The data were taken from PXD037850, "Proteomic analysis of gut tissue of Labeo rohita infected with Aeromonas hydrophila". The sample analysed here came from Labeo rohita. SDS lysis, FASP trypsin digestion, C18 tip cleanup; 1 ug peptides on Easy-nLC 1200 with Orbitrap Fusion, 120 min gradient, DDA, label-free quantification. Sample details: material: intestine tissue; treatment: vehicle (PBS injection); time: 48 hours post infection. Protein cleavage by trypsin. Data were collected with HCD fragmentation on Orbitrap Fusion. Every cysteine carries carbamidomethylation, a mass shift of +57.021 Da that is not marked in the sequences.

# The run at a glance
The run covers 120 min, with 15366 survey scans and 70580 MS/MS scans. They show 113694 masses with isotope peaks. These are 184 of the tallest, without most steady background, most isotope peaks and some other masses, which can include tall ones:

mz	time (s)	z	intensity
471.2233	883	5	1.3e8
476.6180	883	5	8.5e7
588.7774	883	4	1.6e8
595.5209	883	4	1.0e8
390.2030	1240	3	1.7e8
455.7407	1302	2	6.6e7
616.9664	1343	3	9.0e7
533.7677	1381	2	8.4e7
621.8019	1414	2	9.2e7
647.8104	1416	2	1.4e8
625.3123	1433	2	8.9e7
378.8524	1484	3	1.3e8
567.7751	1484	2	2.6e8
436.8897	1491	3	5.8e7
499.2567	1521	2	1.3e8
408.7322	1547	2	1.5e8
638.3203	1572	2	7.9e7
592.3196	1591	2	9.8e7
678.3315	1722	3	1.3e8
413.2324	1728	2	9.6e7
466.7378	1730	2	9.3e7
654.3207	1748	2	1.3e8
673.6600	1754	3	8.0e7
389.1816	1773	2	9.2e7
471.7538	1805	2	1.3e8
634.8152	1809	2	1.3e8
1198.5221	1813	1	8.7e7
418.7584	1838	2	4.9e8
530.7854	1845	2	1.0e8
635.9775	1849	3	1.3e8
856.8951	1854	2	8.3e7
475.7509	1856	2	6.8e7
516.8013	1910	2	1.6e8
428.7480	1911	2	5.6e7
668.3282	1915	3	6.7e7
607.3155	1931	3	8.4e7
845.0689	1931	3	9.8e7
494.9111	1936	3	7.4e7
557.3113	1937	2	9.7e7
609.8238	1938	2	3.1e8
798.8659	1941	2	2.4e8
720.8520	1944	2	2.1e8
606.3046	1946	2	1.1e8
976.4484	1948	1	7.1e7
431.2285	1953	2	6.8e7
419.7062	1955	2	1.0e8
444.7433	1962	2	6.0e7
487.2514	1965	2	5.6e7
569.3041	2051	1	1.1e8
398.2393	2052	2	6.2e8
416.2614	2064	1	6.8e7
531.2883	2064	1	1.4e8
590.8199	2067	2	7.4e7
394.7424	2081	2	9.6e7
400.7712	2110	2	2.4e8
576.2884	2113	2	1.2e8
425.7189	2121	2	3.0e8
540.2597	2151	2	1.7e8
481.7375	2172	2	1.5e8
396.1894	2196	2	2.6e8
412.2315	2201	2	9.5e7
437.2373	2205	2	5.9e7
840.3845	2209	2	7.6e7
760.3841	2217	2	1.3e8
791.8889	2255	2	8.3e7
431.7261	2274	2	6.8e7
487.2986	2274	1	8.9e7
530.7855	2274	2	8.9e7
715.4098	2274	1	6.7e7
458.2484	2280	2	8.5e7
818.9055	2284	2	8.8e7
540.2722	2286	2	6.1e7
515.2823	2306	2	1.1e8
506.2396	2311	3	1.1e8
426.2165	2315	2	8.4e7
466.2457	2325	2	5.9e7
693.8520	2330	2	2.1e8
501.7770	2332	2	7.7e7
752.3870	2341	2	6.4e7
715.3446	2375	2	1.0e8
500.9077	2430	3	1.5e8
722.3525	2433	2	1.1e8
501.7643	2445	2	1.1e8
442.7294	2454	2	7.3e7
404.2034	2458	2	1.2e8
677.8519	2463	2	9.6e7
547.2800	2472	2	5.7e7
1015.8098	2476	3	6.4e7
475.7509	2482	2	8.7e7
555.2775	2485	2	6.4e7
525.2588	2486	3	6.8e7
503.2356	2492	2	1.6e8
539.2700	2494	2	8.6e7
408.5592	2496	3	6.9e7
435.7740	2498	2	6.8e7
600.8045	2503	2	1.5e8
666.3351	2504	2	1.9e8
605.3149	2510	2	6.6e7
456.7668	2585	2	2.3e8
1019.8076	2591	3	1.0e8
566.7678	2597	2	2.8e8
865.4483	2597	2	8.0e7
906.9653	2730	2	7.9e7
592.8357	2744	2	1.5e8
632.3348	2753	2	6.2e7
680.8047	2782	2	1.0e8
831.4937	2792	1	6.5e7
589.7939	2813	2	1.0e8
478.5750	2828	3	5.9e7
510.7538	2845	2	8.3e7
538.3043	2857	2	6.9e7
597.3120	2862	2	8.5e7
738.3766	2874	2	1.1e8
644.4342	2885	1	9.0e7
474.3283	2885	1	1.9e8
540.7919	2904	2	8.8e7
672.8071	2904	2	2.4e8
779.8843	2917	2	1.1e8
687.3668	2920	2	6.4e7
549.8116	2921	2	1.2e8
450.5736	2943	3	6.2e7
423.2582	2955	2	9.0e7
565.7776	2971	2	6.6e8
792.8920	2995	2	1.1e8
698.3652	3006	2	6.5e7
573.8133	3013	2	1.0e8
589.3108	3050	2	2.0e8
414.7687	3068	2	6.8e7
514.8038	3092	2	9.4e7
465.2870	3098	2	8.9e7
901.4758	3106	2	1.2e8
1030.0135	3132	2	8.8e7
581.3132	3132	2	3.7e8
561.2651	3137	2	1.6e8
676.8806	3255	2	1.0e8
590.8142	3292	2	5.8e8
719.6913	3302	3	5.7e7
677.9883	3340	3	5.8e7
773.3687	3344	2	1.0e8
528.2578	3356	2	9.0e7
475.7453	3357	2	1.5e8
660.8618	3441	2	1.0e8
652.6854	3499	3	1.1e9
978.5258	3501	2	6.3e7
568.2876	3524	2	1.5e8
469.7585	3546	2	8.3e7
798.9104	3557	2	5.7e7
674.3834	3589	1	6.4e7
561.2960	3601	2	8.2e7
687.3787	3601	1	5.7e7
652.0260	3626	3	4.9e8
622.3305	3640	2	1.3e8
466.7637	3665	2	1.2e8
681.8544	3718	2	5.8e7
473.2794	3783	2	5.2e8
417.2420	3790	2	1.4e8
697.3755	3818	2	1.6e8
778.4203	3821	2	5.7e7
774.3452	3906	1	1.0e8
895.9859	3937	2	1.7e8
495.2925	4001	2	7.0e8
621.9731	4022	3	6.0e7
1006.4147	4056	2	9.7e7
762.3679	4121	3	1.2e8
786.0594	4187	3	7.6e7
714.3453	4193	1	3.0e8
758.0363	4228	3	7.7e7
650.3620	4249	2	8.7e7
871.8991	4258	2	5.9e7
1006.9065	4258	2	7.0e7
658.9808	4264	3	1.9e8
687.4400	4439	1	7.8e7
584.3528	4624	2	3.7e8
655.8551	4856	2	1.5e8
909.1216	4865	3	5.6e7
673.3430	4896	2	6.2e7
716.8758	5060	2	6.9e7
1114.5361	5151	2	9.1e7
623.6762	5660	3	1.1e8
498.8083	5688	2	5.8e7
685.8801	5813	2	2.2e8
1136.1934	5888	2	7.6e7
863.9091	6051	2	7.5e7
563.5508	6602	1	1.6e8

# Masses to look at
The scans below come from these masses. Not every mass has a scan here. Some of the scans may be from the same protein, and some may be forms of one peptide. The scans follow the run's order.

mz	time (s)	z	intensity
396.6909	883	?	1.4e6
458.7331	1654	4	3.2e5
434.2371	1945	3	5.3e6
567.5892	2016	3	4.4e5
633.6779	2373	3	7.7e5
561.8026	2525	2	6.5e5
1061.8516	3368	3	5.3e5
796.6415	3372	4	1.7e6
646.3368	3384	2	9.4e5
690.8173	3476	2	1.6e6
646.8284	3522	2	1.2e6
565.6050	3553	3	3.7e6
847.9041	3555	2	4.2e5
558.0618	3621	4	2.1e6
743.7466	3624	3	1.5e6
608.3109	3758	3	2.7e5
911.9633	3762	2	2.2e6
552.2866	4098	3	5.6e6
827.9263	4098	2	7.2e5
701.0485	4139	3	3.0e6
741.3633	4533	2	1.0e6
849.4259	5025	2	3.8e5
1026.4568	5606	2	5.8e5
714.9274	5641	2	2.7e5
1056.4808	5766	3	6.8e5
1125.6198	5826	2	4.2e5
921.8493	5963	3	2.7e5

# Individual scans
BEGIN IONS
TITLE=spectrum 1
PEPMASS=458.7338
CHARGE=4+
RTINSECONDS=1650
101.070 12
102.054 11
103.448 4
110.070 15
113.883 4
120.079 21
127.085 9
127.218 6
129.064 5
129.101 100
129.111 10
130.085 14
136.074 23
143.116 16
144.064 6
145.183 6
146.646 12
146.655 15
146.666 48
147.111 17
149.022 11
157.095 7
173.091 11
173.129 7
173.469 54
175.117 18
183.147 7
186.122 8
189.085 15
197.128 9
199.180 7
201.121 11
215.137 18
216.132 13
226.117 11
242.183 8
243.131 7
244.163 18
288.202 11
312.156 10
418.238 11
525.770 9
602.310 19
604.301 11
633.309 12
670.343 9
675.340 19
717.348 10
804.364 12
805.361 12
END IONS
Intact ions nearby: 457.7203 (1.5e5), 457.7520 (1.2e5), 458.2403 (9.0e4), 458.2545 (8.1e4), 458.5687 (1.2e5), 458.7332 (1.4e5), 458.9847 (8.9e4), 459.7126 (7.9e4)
Assignment: none found

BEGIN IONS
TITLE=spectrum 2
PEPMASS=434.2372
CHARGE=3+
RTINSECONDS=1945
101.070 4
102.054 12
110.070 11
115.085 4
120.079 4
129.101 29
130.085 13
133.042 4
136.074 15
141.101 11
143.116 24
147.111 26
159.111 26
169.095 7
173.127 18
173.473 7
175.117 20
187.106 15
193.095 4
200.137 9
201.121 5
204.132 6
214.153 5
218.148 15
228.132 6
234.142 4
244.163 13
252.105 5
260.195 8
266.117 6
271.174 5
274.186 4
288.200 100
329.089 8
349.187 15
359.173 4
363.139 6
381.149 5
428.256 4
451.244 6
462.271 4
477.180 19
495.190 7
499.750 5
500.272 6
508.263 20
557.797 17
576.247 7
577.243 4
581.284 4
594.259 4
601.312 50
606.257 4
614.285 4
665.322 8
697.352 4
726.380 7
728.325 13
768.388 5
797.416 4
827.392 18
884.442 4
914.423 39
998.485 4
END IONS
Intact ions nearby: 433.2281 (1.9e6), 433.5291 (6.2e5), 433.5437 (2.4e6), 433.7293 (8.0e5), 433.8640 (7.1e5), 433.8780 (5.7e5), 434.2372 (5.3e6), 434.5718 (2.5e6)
Assignment: VSVNSASRPDLR
Confidence: confident
Ions assigned:
159.111: a2
169.095: b2-18
175.117: y1
187.106: b2
271.174: y2-17
288.200: y2
451.244: y8^2
499.750: y9-17^2
508.263: y9^2
557.797: y10^2
601.312: y11^2
726.380: y6-17
797.416: y7-17
884.442: y8-17
998.485: y9-17

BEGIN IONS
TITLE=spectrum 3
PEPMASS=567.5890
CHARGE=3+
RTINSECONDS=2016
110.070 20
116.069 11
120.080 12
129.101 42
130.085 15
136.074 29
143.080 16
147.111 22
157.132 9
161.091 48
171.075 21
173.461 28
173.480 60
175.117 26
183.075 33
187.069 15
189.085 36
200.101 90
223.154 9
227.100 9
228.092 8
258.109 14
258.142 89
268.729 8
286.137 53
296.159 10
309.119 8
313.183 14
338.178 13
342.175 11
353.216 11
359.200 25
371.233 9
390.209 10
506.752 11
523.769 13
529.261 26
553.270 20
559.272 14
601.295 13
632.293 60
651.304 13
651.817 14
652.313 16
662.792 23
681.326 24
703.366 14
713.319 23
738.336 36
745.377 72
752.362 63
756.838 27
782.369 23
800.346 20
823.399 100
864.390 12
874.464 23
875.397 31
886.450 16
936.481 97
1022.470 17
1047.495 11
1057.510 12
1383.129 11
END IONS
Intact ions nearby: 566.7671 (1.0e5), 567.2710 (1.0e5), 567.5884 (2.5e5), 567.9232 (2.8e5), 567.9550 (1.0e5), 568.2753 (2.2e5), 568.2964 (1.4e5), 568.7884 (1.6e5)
Assignment: TSSTSSQFHSYEPSR
Confidence: confident
Ions assigned:
110.070: immonium H
120.080: immonium F
136.074: immonium Y
161.091: a2
171.075: b2-18
175.117: y1
189.085: b2
258.109: b3-18
342.175: y3-17
359.200: y3
651.304: y5
662.792: y11^2
713.319: y12^2
738.336: y6
756.838: y13^2
800.346: y14^2
875.397: y7
1022.470: y8
Probably mixed in: AQIAAQYSGAR, charge 2, m/z 568.30; its peaks: b2 200.101, b3 313.183, y4 390.209, y5 553.270, y6 681.326, y7 752.362, y8 823.399, y9 936.481

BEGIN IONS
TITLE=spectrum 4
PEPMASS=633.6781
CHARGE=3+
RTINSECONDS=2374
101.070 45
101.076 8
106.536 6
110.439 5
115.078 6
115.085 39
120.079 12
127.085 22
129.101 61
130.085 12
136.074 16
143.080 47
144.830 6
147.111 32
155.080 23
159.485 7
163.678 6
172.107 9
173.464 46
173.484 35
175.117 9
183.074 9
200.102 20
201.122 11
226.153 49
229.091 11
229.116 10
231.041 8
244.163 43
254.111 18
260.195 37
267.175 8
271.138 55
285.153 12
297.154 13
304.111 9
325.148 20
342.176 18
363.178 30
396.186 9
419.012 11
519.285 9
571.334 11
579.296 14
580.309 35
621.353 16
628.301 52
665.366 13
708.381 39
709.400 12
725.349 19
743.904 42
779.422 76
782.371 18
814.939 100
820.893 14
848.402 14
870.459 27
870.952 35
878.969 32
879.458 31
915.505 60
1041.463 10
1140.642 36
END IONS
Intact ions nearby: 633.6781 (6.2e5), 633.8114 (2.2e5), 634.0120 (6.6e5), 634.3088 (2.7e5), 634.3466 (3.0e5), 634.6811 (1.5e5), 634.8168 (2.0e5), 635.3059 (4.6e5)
Assignment: AAQAAASSTPKPGVSSVEIK
Confidence: confident
Ions assigned:
101.070: immonium Q
115.085: a2
127.085: int PG-28
129.101: y1-18
130.085: y1-17
143.080: b2
147.111: y1
155.080: int PG
172.107: int AQ-28
200.102: int AQ
201.122: int VE-28
226.153: int PK
229.116: int VE
254.111: b3-17
260.195: y2
271.138: b3
325.148: b4-17
342.176: b4
396.186: b5-17
621.353: y12^2
708.381: y14^2
743.904: y15^2
779.422: y16^2
814.939: y17^2
870.459: y18-17^2
878.969: y18^2
915.505: y9
1140.642: y11

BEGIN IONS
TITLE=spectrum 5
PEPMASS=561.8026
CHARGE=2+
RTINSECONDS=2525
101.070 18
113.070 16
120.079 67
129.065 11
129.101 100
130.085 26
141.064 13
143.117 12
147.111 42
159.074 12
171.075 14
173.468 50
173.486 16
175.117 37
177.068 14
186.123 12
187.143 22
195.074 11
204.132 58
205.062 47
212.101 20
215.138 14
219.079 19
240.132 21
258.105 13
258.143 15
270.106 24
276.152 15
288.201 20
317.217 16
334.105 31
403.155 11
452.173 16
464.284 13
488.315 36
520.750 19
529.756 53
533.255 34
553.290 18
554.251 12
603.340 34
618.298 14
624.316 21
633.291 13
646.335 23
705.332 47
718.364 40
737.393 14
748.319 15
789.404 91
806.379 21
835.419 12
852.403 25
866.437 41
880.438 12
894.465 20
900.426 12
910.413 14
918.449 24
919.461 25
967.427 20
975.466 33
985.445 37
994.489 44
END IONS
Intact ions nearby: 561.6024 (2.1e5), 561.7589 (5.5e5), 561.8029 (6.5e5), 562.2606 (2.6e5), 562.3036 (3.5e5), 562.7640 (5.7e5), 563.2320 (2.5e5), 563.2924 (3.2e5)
Assignment: KQEICFLGK
Confidence: confident
Ions assigned:
101.070: immonium Q
120.079: immonium F
129.101: y1-18
130.085: y1-17
147.111: y1
186.123: y2-18
204.132: y2
240.132: b2-17
317.217: y3
464.284: y4
553.290: p-17^2
624.316: y5
737.393: y6
806.379: b6
866.437: y7
919.461: b7
994.489: y8

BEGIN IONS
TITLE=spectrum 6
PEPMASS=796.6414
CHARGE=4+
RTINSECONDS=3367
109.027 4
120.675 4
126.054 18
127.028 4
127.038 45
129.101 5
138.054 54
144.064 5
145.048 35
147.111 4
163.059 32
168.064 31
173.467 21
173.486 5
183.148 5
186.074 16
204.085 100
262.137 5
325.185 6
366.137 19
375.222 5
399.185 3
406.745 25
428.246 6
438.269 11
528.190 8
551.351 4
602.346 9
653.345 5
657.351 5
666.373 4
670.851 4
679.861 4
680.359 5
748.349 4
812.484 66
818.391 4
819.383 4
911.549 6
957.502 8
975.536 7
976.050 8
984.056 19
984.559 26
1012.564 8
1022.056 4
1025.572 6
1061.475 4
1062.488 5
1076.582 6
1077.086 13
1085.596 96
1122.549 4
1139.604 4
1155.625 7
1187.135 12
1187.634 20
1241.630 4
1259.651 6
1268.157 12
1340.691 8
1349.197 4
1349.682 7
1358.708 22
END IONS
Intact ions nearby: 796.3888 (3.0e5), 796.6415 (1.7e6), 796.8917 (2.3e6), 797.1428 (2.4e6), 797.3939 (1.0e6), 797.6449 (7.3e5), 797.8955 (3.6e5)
Assignment: KKPSTDLN[Glycan:HexNAc2Hex5]ATVPINILDK
Confidence: probable
Ions assigned:
129.101: b2^2
138.054: HexNAc fragment
144.064: HexNAc fragment
147.111: y1
168.064: HexNAc-2H2O
186.074: HexNAc-H2O
204.085: HexNAc
262.137: y2
325.185: int PIN
366.137: HexHexNAc
375.222: y3
406.745: y7^2
438.269: int PINI
528.190: Hex2HexNAc
551.351: int PINIL
602.346: y5
657.351: b6
666.373: int PINILD
812.484: y7
911.549: y8
984.056: Y0^2
984.559: Y0^2 13C
1085.596: Y1^2
1155.625: b11
1187.135: Y2^2
1187.634: Y2^2 13C
1268.157: Y3^2

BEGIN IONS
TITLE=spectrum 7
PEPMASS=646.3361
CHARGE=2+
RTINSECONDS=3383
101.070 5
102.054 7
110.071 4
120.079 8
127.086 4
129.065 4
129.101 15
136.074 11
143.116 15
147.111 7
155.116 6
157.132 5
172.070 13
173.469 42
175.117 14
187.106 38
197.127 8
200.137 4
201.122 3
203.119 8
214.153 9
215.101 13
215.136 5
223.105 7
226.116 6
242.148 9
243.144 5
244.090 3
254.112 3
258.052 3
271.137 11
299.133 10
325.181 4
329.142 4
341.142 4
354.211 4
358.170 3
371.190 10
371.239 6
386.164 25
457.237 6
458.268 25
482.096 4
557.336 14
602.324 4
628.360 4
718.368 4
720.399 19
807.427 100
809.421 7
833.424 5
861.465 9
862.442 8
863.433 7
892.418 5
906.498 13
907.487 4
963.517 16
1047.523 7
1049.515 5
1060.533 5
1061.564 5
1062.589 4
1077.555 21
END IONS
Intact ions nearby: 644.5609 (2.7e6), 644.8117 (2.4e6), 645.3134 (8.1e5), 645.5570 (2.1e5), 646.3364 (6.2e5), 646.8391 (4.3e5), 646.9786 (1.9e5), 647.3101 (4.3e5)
Assignment: DVNGVSYVSPVR
Confidence: confident
Ions assigned:
136.074: immonium Y
172.070: int NG
175.117: y1
187.106: a2
197.127: int PV
215.101: b2
271.137: int VNG
329.142: b3
354.211: y3-17
358.170: a4
371.239: y3
386.164: b4
458.268: y4
557.336: y5
720.399: y6
807.427: y7
906.498: y8
963.517: y9
1060.533: y10-17
1077.555: y10

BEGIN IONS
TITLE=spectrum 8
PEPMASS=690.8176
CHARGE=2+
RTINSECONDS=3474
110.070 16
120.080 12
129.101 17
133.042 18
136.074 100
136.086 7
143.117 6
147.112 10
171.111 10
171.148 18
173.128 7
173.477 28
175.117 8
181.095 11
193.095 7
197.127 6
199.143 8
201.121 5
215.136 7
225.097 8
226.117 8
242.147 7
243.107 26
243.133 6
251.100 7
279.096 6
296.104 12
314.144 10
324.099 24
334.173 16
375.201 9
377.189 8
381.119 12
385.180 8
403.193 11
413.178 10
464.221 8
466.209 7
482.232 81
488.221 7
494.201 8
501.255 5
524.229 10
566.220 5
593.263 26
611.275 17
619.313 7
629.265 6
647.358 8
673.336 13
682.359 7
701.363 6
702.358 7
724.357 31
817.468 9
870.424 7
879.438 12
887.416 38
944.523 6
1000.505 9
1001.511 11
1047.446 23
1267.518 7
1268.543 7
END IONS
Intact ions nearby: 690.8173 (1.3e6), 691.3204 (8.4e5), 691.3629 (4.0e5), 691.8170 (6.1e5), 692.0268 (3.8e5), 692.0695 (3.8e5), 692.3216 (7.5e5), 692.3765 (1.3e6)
Assignment: LGYCYIEPAAHS
Confidence: confident
Ions assigned:
110.070: immonium H
133.042: immonium C(cam)
136.074: immonium Y
143.117: a2
171.111: b2
215.136: int IE-28
225.097: y2-18
243.107: y2
243.133: int IE
296.104: int YC-28
314.144: y3
324.099: int YC
334.173: b3
377.189: int PAAH
381.119: int GYC
385.180: y4
464.221: y5-18
466.209: a4
482.232: y5
494.201: b4
524.229: y9^2
566.220: int CYIE
593.263: y6-18
611.275: y6
724.357: y7
887.416: y8
1047.446: y9
1267.518: y11

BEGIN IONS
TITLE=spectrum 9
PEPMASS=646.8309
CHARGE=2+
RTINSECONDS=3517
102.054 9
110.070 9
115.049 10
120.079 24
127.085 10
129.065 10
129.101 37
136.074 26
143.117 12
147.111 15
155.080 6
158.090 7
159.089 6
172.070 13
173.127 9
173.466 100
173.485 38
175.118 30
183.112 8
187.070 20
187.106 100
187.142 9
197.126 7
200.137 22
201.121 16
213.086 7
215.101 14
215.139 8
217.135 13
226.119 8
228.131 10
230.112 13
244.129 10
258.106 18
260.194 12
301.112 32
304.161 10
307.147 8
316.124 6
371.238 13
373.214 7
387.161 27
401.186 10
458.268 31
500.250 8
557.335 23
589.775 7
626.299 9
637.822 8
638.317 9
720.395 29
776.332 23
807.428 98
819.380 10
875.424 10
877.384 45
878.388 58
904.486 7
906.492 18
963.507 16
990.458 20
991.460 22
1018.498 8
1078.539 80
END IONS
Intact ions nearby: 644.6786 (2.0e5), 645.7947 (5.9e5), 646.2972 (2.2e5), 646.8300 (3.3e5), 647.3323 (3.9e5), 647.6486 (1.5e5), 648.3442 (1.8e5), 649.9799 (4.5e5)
Relative to scan 7, this peptide measures about 0.99 Da heavier. Recurring here: that scan's y1, y3, y4, y5, y6, y7, y8 and y9. Shifted by that mass: that scan's y10 to 1078.539.
Assignment: DVN[Deamidated]GVSYVSPVR
Confidence: probable
Ions assigned:
136.074: immonium Y
158.090: y1-17
175.118: y1
187.106: a2
215.101: b2
244.129: int GVS
371.238: y3
458.268: y4
557.335: y5
637.822: p-18^2
638.317: p-17^2
720.395: y6
807.428: y7
906.492: y8
963.507: y9
1078.539: y10

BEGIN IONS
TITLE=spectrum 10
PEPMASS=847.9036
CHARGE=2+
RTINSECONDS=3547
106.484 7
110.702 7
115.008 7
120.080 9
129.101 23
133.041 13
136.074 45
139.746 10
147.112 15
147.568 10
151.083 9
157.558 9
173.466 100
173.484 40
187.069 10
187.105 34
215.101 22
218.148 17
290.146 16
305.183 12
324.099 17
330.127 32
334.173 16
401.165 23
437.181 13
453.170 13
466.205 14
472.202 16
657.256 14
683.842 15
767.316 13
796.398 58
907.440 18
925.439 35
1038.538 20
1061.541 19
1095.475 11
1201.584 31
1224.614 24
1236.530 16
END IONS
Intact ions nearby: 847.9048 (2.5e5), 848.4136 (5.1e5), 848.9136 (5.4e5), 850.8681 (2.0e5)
Relative to scan 8, the neutral mass is about 314.17 Da heavier. Recurring here: scan 8's b3. Shifted by that mass: scan 8's y5 to 796.398 (y7 here), y6 to 925.439 (y8 here), y7 to 1038.538 (y9 here), y8 to 1201.584 (y10 here).
Assignment: LGYCYIEPAAHSWK
Confidence: probable
Ions assigned:
129.101: y1-18
133.041: immonium C(cam)
136.074: immonium Y
147.112: y1
334.173: b3
437.181: int CYI
657.256: b5
796.398: y7
907.440: y8-18
925.439: y8
1038.538: y9
1201.584: y10
Probably mixed in: DVDAAYMNKVELEAK, charge 2, m/z 848.42; its peaks: b2 215.101, y2 218.148, b3 330.127, b4 401.165, b5 472.202, y10 1224.614

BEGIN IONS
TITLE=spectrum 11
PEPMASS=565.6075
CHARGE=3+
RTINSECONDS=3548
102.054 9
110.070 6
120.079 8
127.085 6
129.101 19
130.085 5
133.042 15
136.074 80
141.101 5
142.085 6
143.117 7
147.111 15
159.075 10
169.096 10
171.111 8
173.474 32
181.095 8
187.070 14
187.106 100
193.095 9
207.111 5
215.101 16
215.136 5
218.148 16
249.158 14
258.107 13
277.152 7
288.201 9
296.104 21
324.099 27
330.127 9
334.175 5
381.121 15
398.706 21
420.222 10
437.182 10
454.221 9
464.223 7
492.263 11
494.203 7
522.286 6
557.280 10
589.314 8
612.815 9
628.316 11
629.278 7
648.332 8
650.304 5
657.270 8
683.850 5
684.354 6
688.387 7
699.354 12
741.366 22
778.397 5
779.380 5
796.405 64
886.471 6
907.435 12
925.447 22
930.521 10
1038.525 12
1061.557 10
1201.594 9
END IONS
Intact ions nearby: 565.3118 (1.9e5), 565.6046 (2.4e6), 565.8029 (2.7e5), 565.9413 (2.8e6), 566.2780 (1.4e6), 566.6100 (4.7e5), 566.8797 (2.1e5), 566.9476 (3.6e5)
The same neutral mass as scan 10, at another charge and at about the same time. Shared peaks include scan 10's b3, b5, y1, y7, y8, y9 and y10.
Assignment: LGYCYIEPAAHSWK
Confidence: confident
Ions assigned:
102.054: immonium E
110.070: immonium H
129.101: y1-18
130.085: y1-17
133.042: immonium C(cam)
136.074: immonium Y
143.117: a2
147.111: y1
171.111: b2
334.175: b3
381.121: int GYC
398.706: y7^2
420.222: y3
437.182: int CYI
454.221: y8-18^2
464.223: int PAAHS
494.203: b4
557.280: y4
628.316: y5
650.304: int PAAHSW
657.270: b5
699.354: y6
778.397: y7-18
779.380: y7-17
796.405: y7
907.435: y8-18
925.447: y8
1038.525: y9
1201.594: y10
Probably mixed in: DVDAAYMNKVELEAK, charge 3, m/z 565.94; its peaks: b2 215.101, y2 218.148, b3 330.127, y5 589.314, y6 688.387, y8 930.521, y9 1061.557

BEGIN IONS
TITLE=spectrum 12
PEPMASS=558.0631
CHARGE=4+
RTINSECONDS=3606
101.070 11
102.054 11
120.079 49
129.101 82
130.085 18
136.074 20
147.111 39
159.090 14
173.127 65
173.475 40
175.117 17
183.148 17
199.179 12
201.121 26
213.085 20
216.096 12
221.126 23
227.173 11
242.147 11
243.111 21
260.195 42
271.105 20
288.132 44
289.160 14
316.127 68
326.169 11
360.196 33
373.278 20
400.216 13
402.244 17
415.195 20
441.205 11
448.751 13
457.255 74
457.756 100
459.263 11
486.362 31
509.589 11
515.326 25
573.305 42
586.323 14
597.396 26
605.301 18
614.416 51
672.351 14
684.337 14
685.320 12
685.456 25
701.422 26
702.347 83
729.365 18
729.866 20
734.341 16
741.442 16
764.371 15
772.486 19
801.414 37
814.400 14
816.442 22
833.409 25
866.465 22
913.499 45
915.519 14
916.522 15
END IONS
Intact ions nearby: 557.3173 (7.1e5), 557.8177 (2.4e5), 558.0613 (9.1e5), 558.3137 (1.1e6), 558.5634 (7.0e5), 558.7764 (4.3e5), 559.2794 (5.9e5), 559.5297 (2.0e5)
Assignment: KSQNFEVKPLN[Deamidated]GNSAQLILK
Confidence: probable
Ions assigned:
101.070: immonium Q
102.054: immonium E
120.079: immonium F
129.101: y1-18
130.085: y1-17
147.111: y1
260.195: y2
326.169: int PLN[Deamidated]
373.278: y3
400.216: int SAQL
441.205: b4-17
486.362: y4
586.323: b10^2
597.396: y5-17
605.301: b5
614.416: y5
672.351: b12^2
685.456: y6
729.365: b13^2
729.866: b13^2 13C
734.341: b6
764.371: b14-17^2
772.486: y7
833.409: b7

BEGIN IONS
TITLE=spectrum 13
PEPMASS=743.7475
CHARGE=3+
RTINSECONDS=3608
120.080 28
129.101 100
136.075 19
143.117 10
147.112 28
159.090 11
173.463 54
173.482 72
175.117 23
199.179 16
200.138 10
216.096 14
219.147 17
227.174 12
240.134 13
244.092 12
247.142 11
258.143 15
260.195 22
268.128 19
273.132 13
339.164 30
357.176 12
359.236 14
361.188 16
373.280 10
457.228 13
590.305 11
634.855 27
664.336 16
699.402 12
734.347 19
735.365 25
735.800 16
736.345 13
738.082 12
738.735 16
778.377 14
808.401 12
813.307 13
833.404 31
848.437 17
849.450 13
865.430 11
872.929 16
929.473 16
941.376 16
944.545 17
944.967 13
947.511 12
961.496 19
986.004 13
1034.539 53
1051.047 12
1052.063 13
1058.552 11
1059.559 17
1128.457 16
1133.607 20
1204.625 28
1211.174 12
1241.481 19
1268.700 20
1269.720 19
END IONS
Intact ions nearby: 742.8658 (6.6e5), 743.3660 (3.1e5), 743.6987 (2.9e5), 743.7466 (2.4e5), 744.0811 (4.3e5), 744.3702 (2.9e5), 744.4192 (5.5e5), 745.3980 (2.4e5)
Assignment: KSQNFEVKPLN[Deamidated]GNSAQLILK
Confidence: possible
Other candidates: KSQNFEVKPLNGN[Deamidated]SAQLILK - possible
Same sequence; the site is what is uncertain.
Ions assigned (best match):
120.080: immonium F
129.101: y1-18
147.112: y1
260.195: y2
373.280: y3
634.855: y12^2
734.347: b6
738.082: p-17^3
808.401: b15^2
833.404: b7
961.496: b8
1051.047: y19^2
1058.552: b9
1268.700: y12

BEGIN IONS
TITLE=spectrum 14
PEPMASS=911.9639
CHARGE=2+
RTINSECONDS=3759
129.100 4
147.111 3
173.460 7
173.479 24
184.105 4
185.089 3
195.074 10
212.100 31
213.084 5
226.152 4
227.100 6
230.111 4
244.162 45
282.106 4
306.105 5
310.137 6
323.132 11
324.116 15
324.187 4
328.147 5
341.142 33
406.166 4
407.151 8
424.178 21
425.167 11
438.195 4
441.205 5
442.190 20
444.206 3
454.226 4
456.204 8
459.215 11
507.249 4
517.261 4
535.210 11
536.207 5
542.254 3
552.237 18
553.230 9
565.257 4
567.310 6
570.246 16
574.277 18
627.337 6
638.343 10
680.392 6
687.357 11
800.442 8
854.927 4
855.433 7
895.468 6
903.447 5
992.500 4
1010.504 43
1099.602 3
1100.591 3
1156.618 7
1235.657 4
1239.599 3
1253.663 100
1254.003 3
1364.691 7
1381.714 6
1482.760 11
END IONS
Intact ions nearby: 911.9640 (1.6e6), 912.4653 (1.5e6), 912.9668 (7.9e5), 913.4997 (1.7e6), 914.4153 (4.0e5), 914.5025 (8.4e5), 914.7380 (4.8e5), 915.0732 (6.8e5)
Assignment: NPETQPGGELLLGGTDPK
Confidence: confident
Ions assigned:
129.100: y1-18
147.111: y1
184.105: a2
185.089: int DP-28
195.074: b2-17
212.100: b2
213.084: int DP
226.152: y2-18
227.100: int PE
230.111: int TQ
244.162: y2
310.137: int PET-18
323.132: b3-18
324.116: b3-17
328.147: int PET
341.142: b3
424.178: b4-18
425.167: b4-17
442.190: b4
454.226: int PGGEL
456.204: int PETQ
517.261: y5
542.254: a5
552.237: b5-18
567.310: int PGGELL
570.246: b5
574.277: y6
627.337: y13^2
687.357: y7
800.442: y8
854.927: y17^2
855.433: y17^2 13C
903.447: p-17^2
1099.602: y11
1156.618: y12
1235.657: y13-18
1253.663: y13
1364.691: y14-17
1381.714: y14
1482.760: y15

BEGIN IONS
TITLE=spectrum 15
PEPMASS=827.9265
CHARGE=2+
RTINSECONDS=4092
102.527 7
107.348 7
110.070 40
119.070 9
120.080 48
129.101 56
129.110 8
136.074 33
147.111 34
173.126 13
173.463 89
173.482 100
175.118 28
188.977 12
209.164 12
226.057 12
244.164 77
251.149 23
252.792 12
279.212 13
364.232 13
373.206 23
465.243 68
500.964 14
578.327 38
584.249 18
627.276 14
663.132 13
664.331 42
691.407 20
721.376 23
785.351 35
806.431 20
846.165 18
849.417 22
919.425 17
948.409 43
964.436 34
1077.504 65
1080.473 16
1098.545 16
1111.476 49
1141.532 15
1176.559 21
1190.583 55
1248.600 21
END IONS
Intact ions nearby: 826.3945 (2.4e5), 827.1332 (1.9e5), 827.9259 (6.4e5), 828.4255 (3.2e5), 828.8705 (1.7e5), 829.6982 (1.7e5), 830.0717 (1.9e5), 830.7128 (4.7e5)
Assignment: VDIHLLDVNDNYPK
Confidence: confident
Ions assigned:
110.070: immonium H
129.101: y1-18
136.074: immonium Y
147.111: y1
244.164: y2
251.149: int IH
364.232: int IHL
465.243: b4
578.327: b5
664.331: y11^2
691.407: b6
806.431: b7
849.417: y7
964.436: y8
1077.504: y9
1190.583: y10
1248.600: b11

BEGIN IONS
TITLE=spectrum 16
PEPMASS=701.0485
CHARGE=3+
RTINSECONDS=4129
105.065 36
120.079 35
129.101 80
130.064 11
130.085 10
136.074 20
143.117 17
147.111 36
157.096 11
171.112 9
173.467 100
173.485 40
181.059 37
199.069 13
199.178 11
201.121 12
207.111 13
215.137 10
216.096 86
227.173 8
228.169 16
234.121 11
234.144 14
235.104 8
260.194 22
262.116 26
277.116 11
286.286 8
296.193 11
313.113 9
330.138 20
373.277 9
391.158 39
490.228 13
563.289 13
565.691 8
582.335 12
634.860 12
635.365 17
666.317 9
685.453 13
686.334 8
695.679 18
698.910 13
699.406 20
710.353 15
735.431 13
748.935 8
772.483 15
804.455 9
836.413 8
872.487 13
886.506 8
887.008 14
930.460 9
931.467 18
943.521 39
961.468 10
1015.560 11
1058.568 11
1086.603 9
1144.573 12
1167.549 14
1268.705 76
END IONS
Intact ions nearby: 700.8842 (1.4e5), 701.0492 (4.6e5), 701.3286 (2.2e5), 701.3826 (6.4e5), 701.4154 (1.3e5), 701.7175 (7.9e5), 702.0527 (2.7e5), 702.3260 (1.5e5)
Relative to scan 12, the neutral mass is about 128.10 Da lighter. The peaks in common include scan 12's y1, y2, y3, y6 and y7.
Assignment: SQNFEVKPLN[Deamidated]GNSAQLILK
Confidence: probable
Other candidates: SQNFEVKPLNGN[Deamidated]SAQLILK - unlikely
Same sequence; the site is what is uncertain.
Ions assigned (best match):
120.079: immonium F
129.101: y1-18
130.085: y1-17
147.111: y1
199.069: b2-17
216.096: b2
260.194: y2
313.113: b3-17
330.138: b3
373.277: y3
391.158: int NFE
490.228: int NFEV
634.860: y12^2
635.365: y12^2 13C
685.453: y6
698.910: y13^2
699.406: y13^2 13C
772.483: y7
804.455: y15-17^2
886.506: y16^2
887.008: y16^2 13C
930.460: b8
943.521: y17^2
1058.568: y10
1268.705: y12

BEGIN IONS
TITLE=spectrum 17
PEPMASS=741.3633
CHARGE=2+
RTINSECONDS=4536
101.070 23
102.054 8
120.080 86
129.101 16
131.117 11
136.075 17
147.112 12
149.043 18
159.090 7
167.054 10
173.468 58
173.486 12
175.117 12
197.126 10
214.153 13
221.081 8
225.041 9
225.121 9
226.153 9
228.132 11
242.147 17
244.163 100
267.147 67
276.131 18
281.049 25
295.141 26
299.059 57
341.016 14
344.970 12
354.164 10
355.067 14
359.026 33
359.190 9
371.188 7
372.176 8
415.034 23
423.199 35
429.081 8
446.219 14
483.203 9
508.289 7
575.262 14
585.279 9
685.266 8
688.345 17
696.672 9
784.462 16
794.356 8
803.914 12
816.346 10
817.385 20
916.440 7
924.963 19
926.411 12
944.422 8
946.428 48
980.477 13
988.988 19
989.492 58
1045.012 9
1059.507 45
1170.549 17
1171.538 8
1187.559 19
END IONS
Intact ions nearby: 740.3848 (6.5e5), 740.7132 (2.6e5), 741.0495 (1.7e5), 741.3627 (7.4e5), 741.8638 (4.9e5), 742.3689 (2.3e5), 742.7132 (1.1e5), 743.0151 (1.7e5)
Assignment: FFQIEELESDPK
Confidence: confident
Ions assigned:
101.070: immonium Q
102.054: immonium E
120.080: immonium F
129.101: y1-18
147.112: y1
214.153: int QI-28
226.153: y2-18
242.147: int QI
244.163: y2
267.147: a2
276.131: int FQ
295.141: b2
359.190: y3
371.188: int QIE
423.199: b3
446.219: y4
575.262: y5
585.279: y10-18^2
688.345: y6
794.356: b6
817.385: y7
946.428: y8
1059.507: y9
1170.549: y10-17
1187.559: y10

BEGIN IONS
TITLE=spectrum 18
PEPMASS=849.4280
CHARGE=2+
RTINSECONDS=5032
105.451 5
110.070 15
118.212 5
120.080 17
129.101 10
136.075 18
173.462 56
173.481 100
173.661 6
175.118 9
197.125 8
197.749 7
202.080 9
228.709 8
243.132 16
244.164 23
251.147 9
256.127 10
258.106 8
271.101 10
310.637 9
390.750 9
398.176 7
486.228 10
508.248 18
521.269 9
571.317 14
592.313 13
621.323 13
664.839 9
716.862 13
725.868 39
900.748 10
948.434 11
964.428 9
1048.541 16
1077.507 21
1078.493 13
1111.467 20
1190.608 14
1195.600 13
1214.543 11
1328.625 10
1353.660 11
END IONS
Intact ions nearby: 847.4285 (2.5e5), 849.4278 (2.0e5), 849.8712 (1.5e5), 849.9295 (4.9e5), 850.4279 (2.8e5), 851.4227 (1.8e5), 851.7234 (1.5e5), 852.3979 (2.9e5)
Assignment: [Carbamyl]-VDIHLLDVNDNYPK
Confidence: unlikely
Ions assigned:
110.070: immonium H
129.101: y1-18
136.075: immonium Y
244.164: y2
258.106: b2
508.248: b4
521.269: y4
621.323: b5
964.428: y8
1077.507: y9
1190.608: y10

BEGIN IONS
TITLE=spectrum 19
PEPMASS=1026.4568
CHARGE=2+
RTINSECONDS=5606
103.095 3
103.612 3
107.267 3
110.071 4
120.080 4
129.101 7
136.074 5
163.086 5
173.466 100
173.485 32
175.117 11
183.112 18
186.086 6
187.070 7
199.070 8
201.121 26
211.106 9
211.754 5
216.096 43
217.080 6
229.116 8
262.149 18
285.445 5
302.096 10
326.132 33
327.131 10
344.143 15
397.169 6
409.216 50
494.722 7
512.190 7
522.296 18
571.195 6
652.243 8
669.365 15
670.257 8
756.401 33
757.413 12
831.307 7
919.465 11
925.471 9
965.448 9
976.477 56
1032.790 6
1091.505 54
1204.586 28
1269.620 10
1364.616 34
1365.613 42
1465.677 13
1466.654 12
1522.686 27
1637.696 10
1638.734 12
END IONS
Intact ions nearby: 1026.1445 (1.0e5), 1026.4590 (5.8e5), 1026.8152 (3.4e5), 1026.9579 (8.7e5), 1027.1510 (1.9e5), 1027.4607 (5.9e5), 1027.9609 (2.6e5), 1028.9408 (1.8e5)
Assignment: EVDADGTCLDGYSFIFSR
Confidence: confident
Ions assigned:
120.080: immonium F
136.074: immonium Y
175.117: y1
187.070: int DA
201.121: a2
211.106: b2-18
229.116: b2
262.149: y2
302.096: int DAD
326.132: b3-18
344.143: b3
397.169: b4-18
409.216: y3
512.190: b5-18
522.296: y4
669.365: y5
670.257: b7-18
756.401: y6
919.465: y7
976.477: y8
1091.505: y9
1204.586: y10
1364.616: y11
1365.613: y11 13C
1465.677: y12
1522.686: y13
1637.696: y14

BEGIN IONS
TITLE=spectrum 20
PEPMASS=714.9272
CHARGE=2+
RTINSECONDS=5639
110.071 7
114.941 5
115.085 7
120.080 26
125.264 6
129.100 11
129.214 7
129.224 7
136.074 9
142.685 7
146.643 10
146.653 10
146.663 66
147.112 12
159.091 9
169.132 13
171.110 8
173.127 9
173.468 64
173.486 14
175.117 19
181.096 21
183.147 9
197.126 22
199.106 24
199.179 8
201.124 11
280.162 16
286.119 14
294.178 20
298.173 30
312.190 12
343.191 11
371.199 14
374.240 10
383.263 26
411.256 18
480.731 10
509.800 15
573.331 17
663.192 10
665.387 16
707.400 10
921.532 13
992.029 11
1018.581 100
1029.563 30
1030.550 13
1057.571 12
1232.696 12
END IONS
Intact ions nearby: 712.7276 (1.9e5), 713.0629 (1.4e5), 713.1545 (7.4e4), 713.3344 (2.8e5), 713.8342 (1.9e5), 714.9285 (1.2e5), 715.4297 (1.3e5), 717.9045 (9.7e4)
Assignment: VPTLPTISFVLGGK
Confidence: confident
Ions assigned:
120.080: immonium F
129.100: y1-18
147.112: y1
169.132: a2
197.126: b2
280.162: b3-18
294.178: int PTL-18
298.173: b3
312.190: int PTL
374.240: y4
383.263: a4
411.256: b4
509.800: y10^2
665.387: y13^2
707.400: y7
921.532: y9
1018.581: y10

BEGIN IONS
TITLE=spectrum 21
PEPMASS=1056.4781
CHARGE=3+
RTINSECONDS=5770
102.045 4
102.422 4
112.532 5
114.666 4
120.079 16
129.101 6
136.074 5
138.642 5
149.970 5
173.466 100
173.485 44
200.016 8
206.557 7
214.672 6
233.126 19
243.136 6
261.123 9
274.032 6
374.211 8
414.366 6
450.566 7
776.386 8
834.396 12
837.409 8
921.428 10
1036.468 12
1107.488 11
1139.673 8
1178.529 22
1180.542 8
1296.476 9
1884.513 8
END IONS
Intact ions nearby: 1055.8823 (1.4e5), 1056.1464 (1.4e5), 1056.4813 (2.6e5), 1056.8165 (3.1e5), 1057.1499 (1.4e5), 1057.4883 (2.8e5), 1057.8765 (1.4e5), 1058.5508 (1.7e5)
Assignment: YIQDFGIVEEDCFPYIAADSPCTLSEK
Confidence: probable
Ions assigned:
120.079: immonium F
129.101: y1-18
136.074: immonium Y
834.396: y7
837.409: b7
921.428: y8
1107.488: y10
1178.529: y11

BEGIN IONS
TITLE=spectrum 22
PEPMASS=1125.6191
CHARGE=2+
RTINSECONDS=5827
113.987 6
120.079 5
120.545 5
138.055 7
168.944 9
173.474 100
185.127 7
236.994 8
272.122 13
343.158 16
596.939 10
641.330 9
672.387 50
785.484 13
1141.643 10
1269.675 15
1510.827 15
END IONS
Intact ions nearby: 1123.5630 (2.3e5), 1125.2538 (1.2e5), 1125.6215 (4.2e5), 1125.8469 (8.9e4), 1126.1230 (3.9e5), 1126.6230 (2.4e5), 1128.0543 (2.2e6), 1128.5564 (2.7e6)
Assignment: DGVALQGVGALQEVQLPIIDSK
Confidence: probable
Ions assigned:
185.127: int AL
272.122: b3
343.158: b4
641.330: b7
672.387: y6
785.484: y7
1141.643: y10
1269.675: y11
1510.827: y14

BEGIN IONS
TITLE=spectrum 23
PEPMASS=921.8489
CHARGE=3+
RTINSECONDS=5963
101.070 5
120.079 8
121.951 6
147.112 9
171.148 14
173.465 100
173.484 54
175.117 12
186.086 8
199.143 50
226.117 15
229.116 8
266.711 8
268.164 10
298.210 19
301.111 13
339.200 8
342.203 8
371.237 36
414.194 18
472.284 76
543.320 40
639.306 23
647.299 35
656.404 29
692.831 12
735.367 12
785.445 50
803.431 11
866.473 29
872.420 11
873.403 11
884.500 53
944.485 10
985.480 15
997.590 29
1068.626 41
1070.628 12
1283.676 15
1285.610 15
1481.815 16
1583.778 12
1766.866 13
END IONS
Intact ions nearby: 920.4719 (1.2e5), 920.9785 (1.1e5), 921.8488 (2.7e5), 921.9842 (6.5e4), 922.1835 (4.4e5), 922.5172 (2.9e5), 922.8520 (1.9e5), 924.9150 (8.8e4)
Assignment: VVVPLGYTDPQLGQDIALVELATPVR
Confidence: probable
Ions assigned:
101.070: immonium Q
171.148: a2
175.117: y1
186.086: int GQ
199.143: b2
226.117: int PQ
229.116: int DI
268.164: int PLG
298.210: b3
301.111: int GQD
339.200: int PQL
371.237: y3
414.194: int LGQD
472.284: y4
543.320: y5
639.306: int PQLGQD
647.299: int PLGYTD
656.404: y6
785.445: y7
997.590: y9
1068.626: y10
1481.815: y14

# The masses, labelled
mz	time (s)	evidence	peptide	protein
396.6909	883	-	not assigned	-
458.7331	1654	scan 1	not assigned	-
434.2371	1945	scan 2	VSVNSASRPDLR	Synemin (A0ABQ8LSD2)
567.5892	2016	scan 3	TSSTSSQFHSYEPSR	Synemin (A0ABQ8LSD2)
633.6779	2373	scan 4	AAQAAASSTPKPGVSSVEIK	Synemin (A0ABQ8LSD2)
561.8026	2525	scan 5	KQEICFLGK	Plasma retinol-binding protein II (A0A498LVA3)
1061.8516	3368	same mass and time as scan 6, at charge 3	KKPSTDLN[Glycan:HexNAc2Hex5]ATVPINILDK	Cadherin-17-like protein (A0A498NEK9)
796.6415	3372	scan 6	KKPSTDLN[Glycan:HexNAc2Hex5]ATVPINILDK	Cadherin-17-like protein (A0A498NEK9)
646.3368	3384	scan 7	DVNGVSYVSPVR	Dipeptidyl peptidase 1-like protein (A0A498N5Q8)
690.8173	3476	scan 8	LGYCYIEPAAHS	Cadherin-17-like protein (A0A498NEK9)
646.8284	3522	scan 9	DVN[Deamidated]GVSYVSPVR	Dipeptidyl peptidase 1-like protein (A0A498N5Q8)
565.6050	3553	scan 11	LGYCYIEPAAHSWK	Cadherin-17-like protein (A0A498NEK9)
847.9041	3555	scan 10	LGYCYIEPAAHSWK	Cadherin-17-like protein (A0A498NEK9)
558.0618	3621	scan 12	KSQNFEVKPLN[Deamidated]GNSAQLILK	Cadherin-17-like protein (A0A498NEK9)
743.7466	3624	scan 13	KSQNFEVKPLN[Deamidated]GNSAQLILK (site uncertain)	Cadherin-17-like protein (A0A498NEK9)
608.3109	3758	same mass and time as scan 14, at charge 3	NPETQPGGELLLGGTDPK	Cathepsin D (A0A498LV43)
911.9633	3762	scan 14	NPETQPGGELLLGGTDPK	Cathepsin D (A0A498LV43)
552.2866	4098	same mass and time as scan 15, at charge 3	VDIHLLDVNDNYPK	Cadherin-17-like protein (A0A498NEK9)
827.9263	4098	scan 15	VDIHLLDVNDNYPK	Cadherin-17-like protein (A0A498NEK9)
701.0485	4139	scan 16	SQNFEVKPLN[Deamidated]GNSAQLILK (site uncertain)	Cadherin-17-like protein (A0A498NEK9)
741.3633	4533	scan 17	FFQIEELESDPK	Synemin (A0ABQ8LSD2)
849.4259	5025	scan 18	[Carbamyl]-VDIHLLDVNDNYPK (only a guess)	Cadherin-17-like protein (A0A498NEK9), if the peptide is right
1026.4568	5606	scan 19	EVDADGTCLDGYSFIFSR	Plasma retinol-binding protein II (A0A498LVA3)
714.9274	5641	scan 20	VPTLPTISFVLGGK	Cathepsin D (A0A498LV43)
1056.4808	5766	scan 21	YIQDFGIVEEDCFPYIAADSPCTLSEK	Dipeptidyl peptidase 1-like protein (A0A498N5Q8)
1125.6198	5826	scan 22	DGVALQGVGALQEVQLPIIDSK	Prostasin (A0ABQ8M7D0)
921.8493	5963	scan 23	VVVPLGYTDPQLGQDIALVELATPVR	Prostasin (A0ABQ8M7D0)

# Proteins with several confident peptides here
- Scans 2, 3, 4 and 17: 4 peptides of Synemin (H4Q32_013842, A0ABQ8LSD2). These scans cover residues 10-21, 41-55, 81-100 and 398-409 of its 818 residues.
- Scans 5 and 19: 2 peptides of Plasma retinol-binding protein II (ROHU_029715, A0A498LVA3). These scans cover residues 137-154 and 171-179 of its 192 residues.
- Scans 6, 8, 10, 11, 12, 13, 15 and 16: 6 peptides of Cadherin-17-like protein (ROHU_005002, A0A498NEK9). These scans cover residues 645-658, 697-734 and 753-766 of its 813 residues. Scan 18 may belong here too.
- Scans 7, 9 and 21: 2 peptides of Dipeptidyl peptidase 1-like protein (ROHU_006213, A0A498N5Q8). These scans cover residues 13-24 and 83-109 of its 236 residues.
- Scans 14 and 20: 2 peptides of Cathepsin D (ROHU_026445, A0A498LV43). These scans cover residues 222-239 and 318-331 of its 396 residues.
- Scans 22 and 23: 2 peptides of Prostasin (H4Q32_016927, A0ABQ8M7D0). These scans cover residues 110-135 and 168-189 of its 308 residues.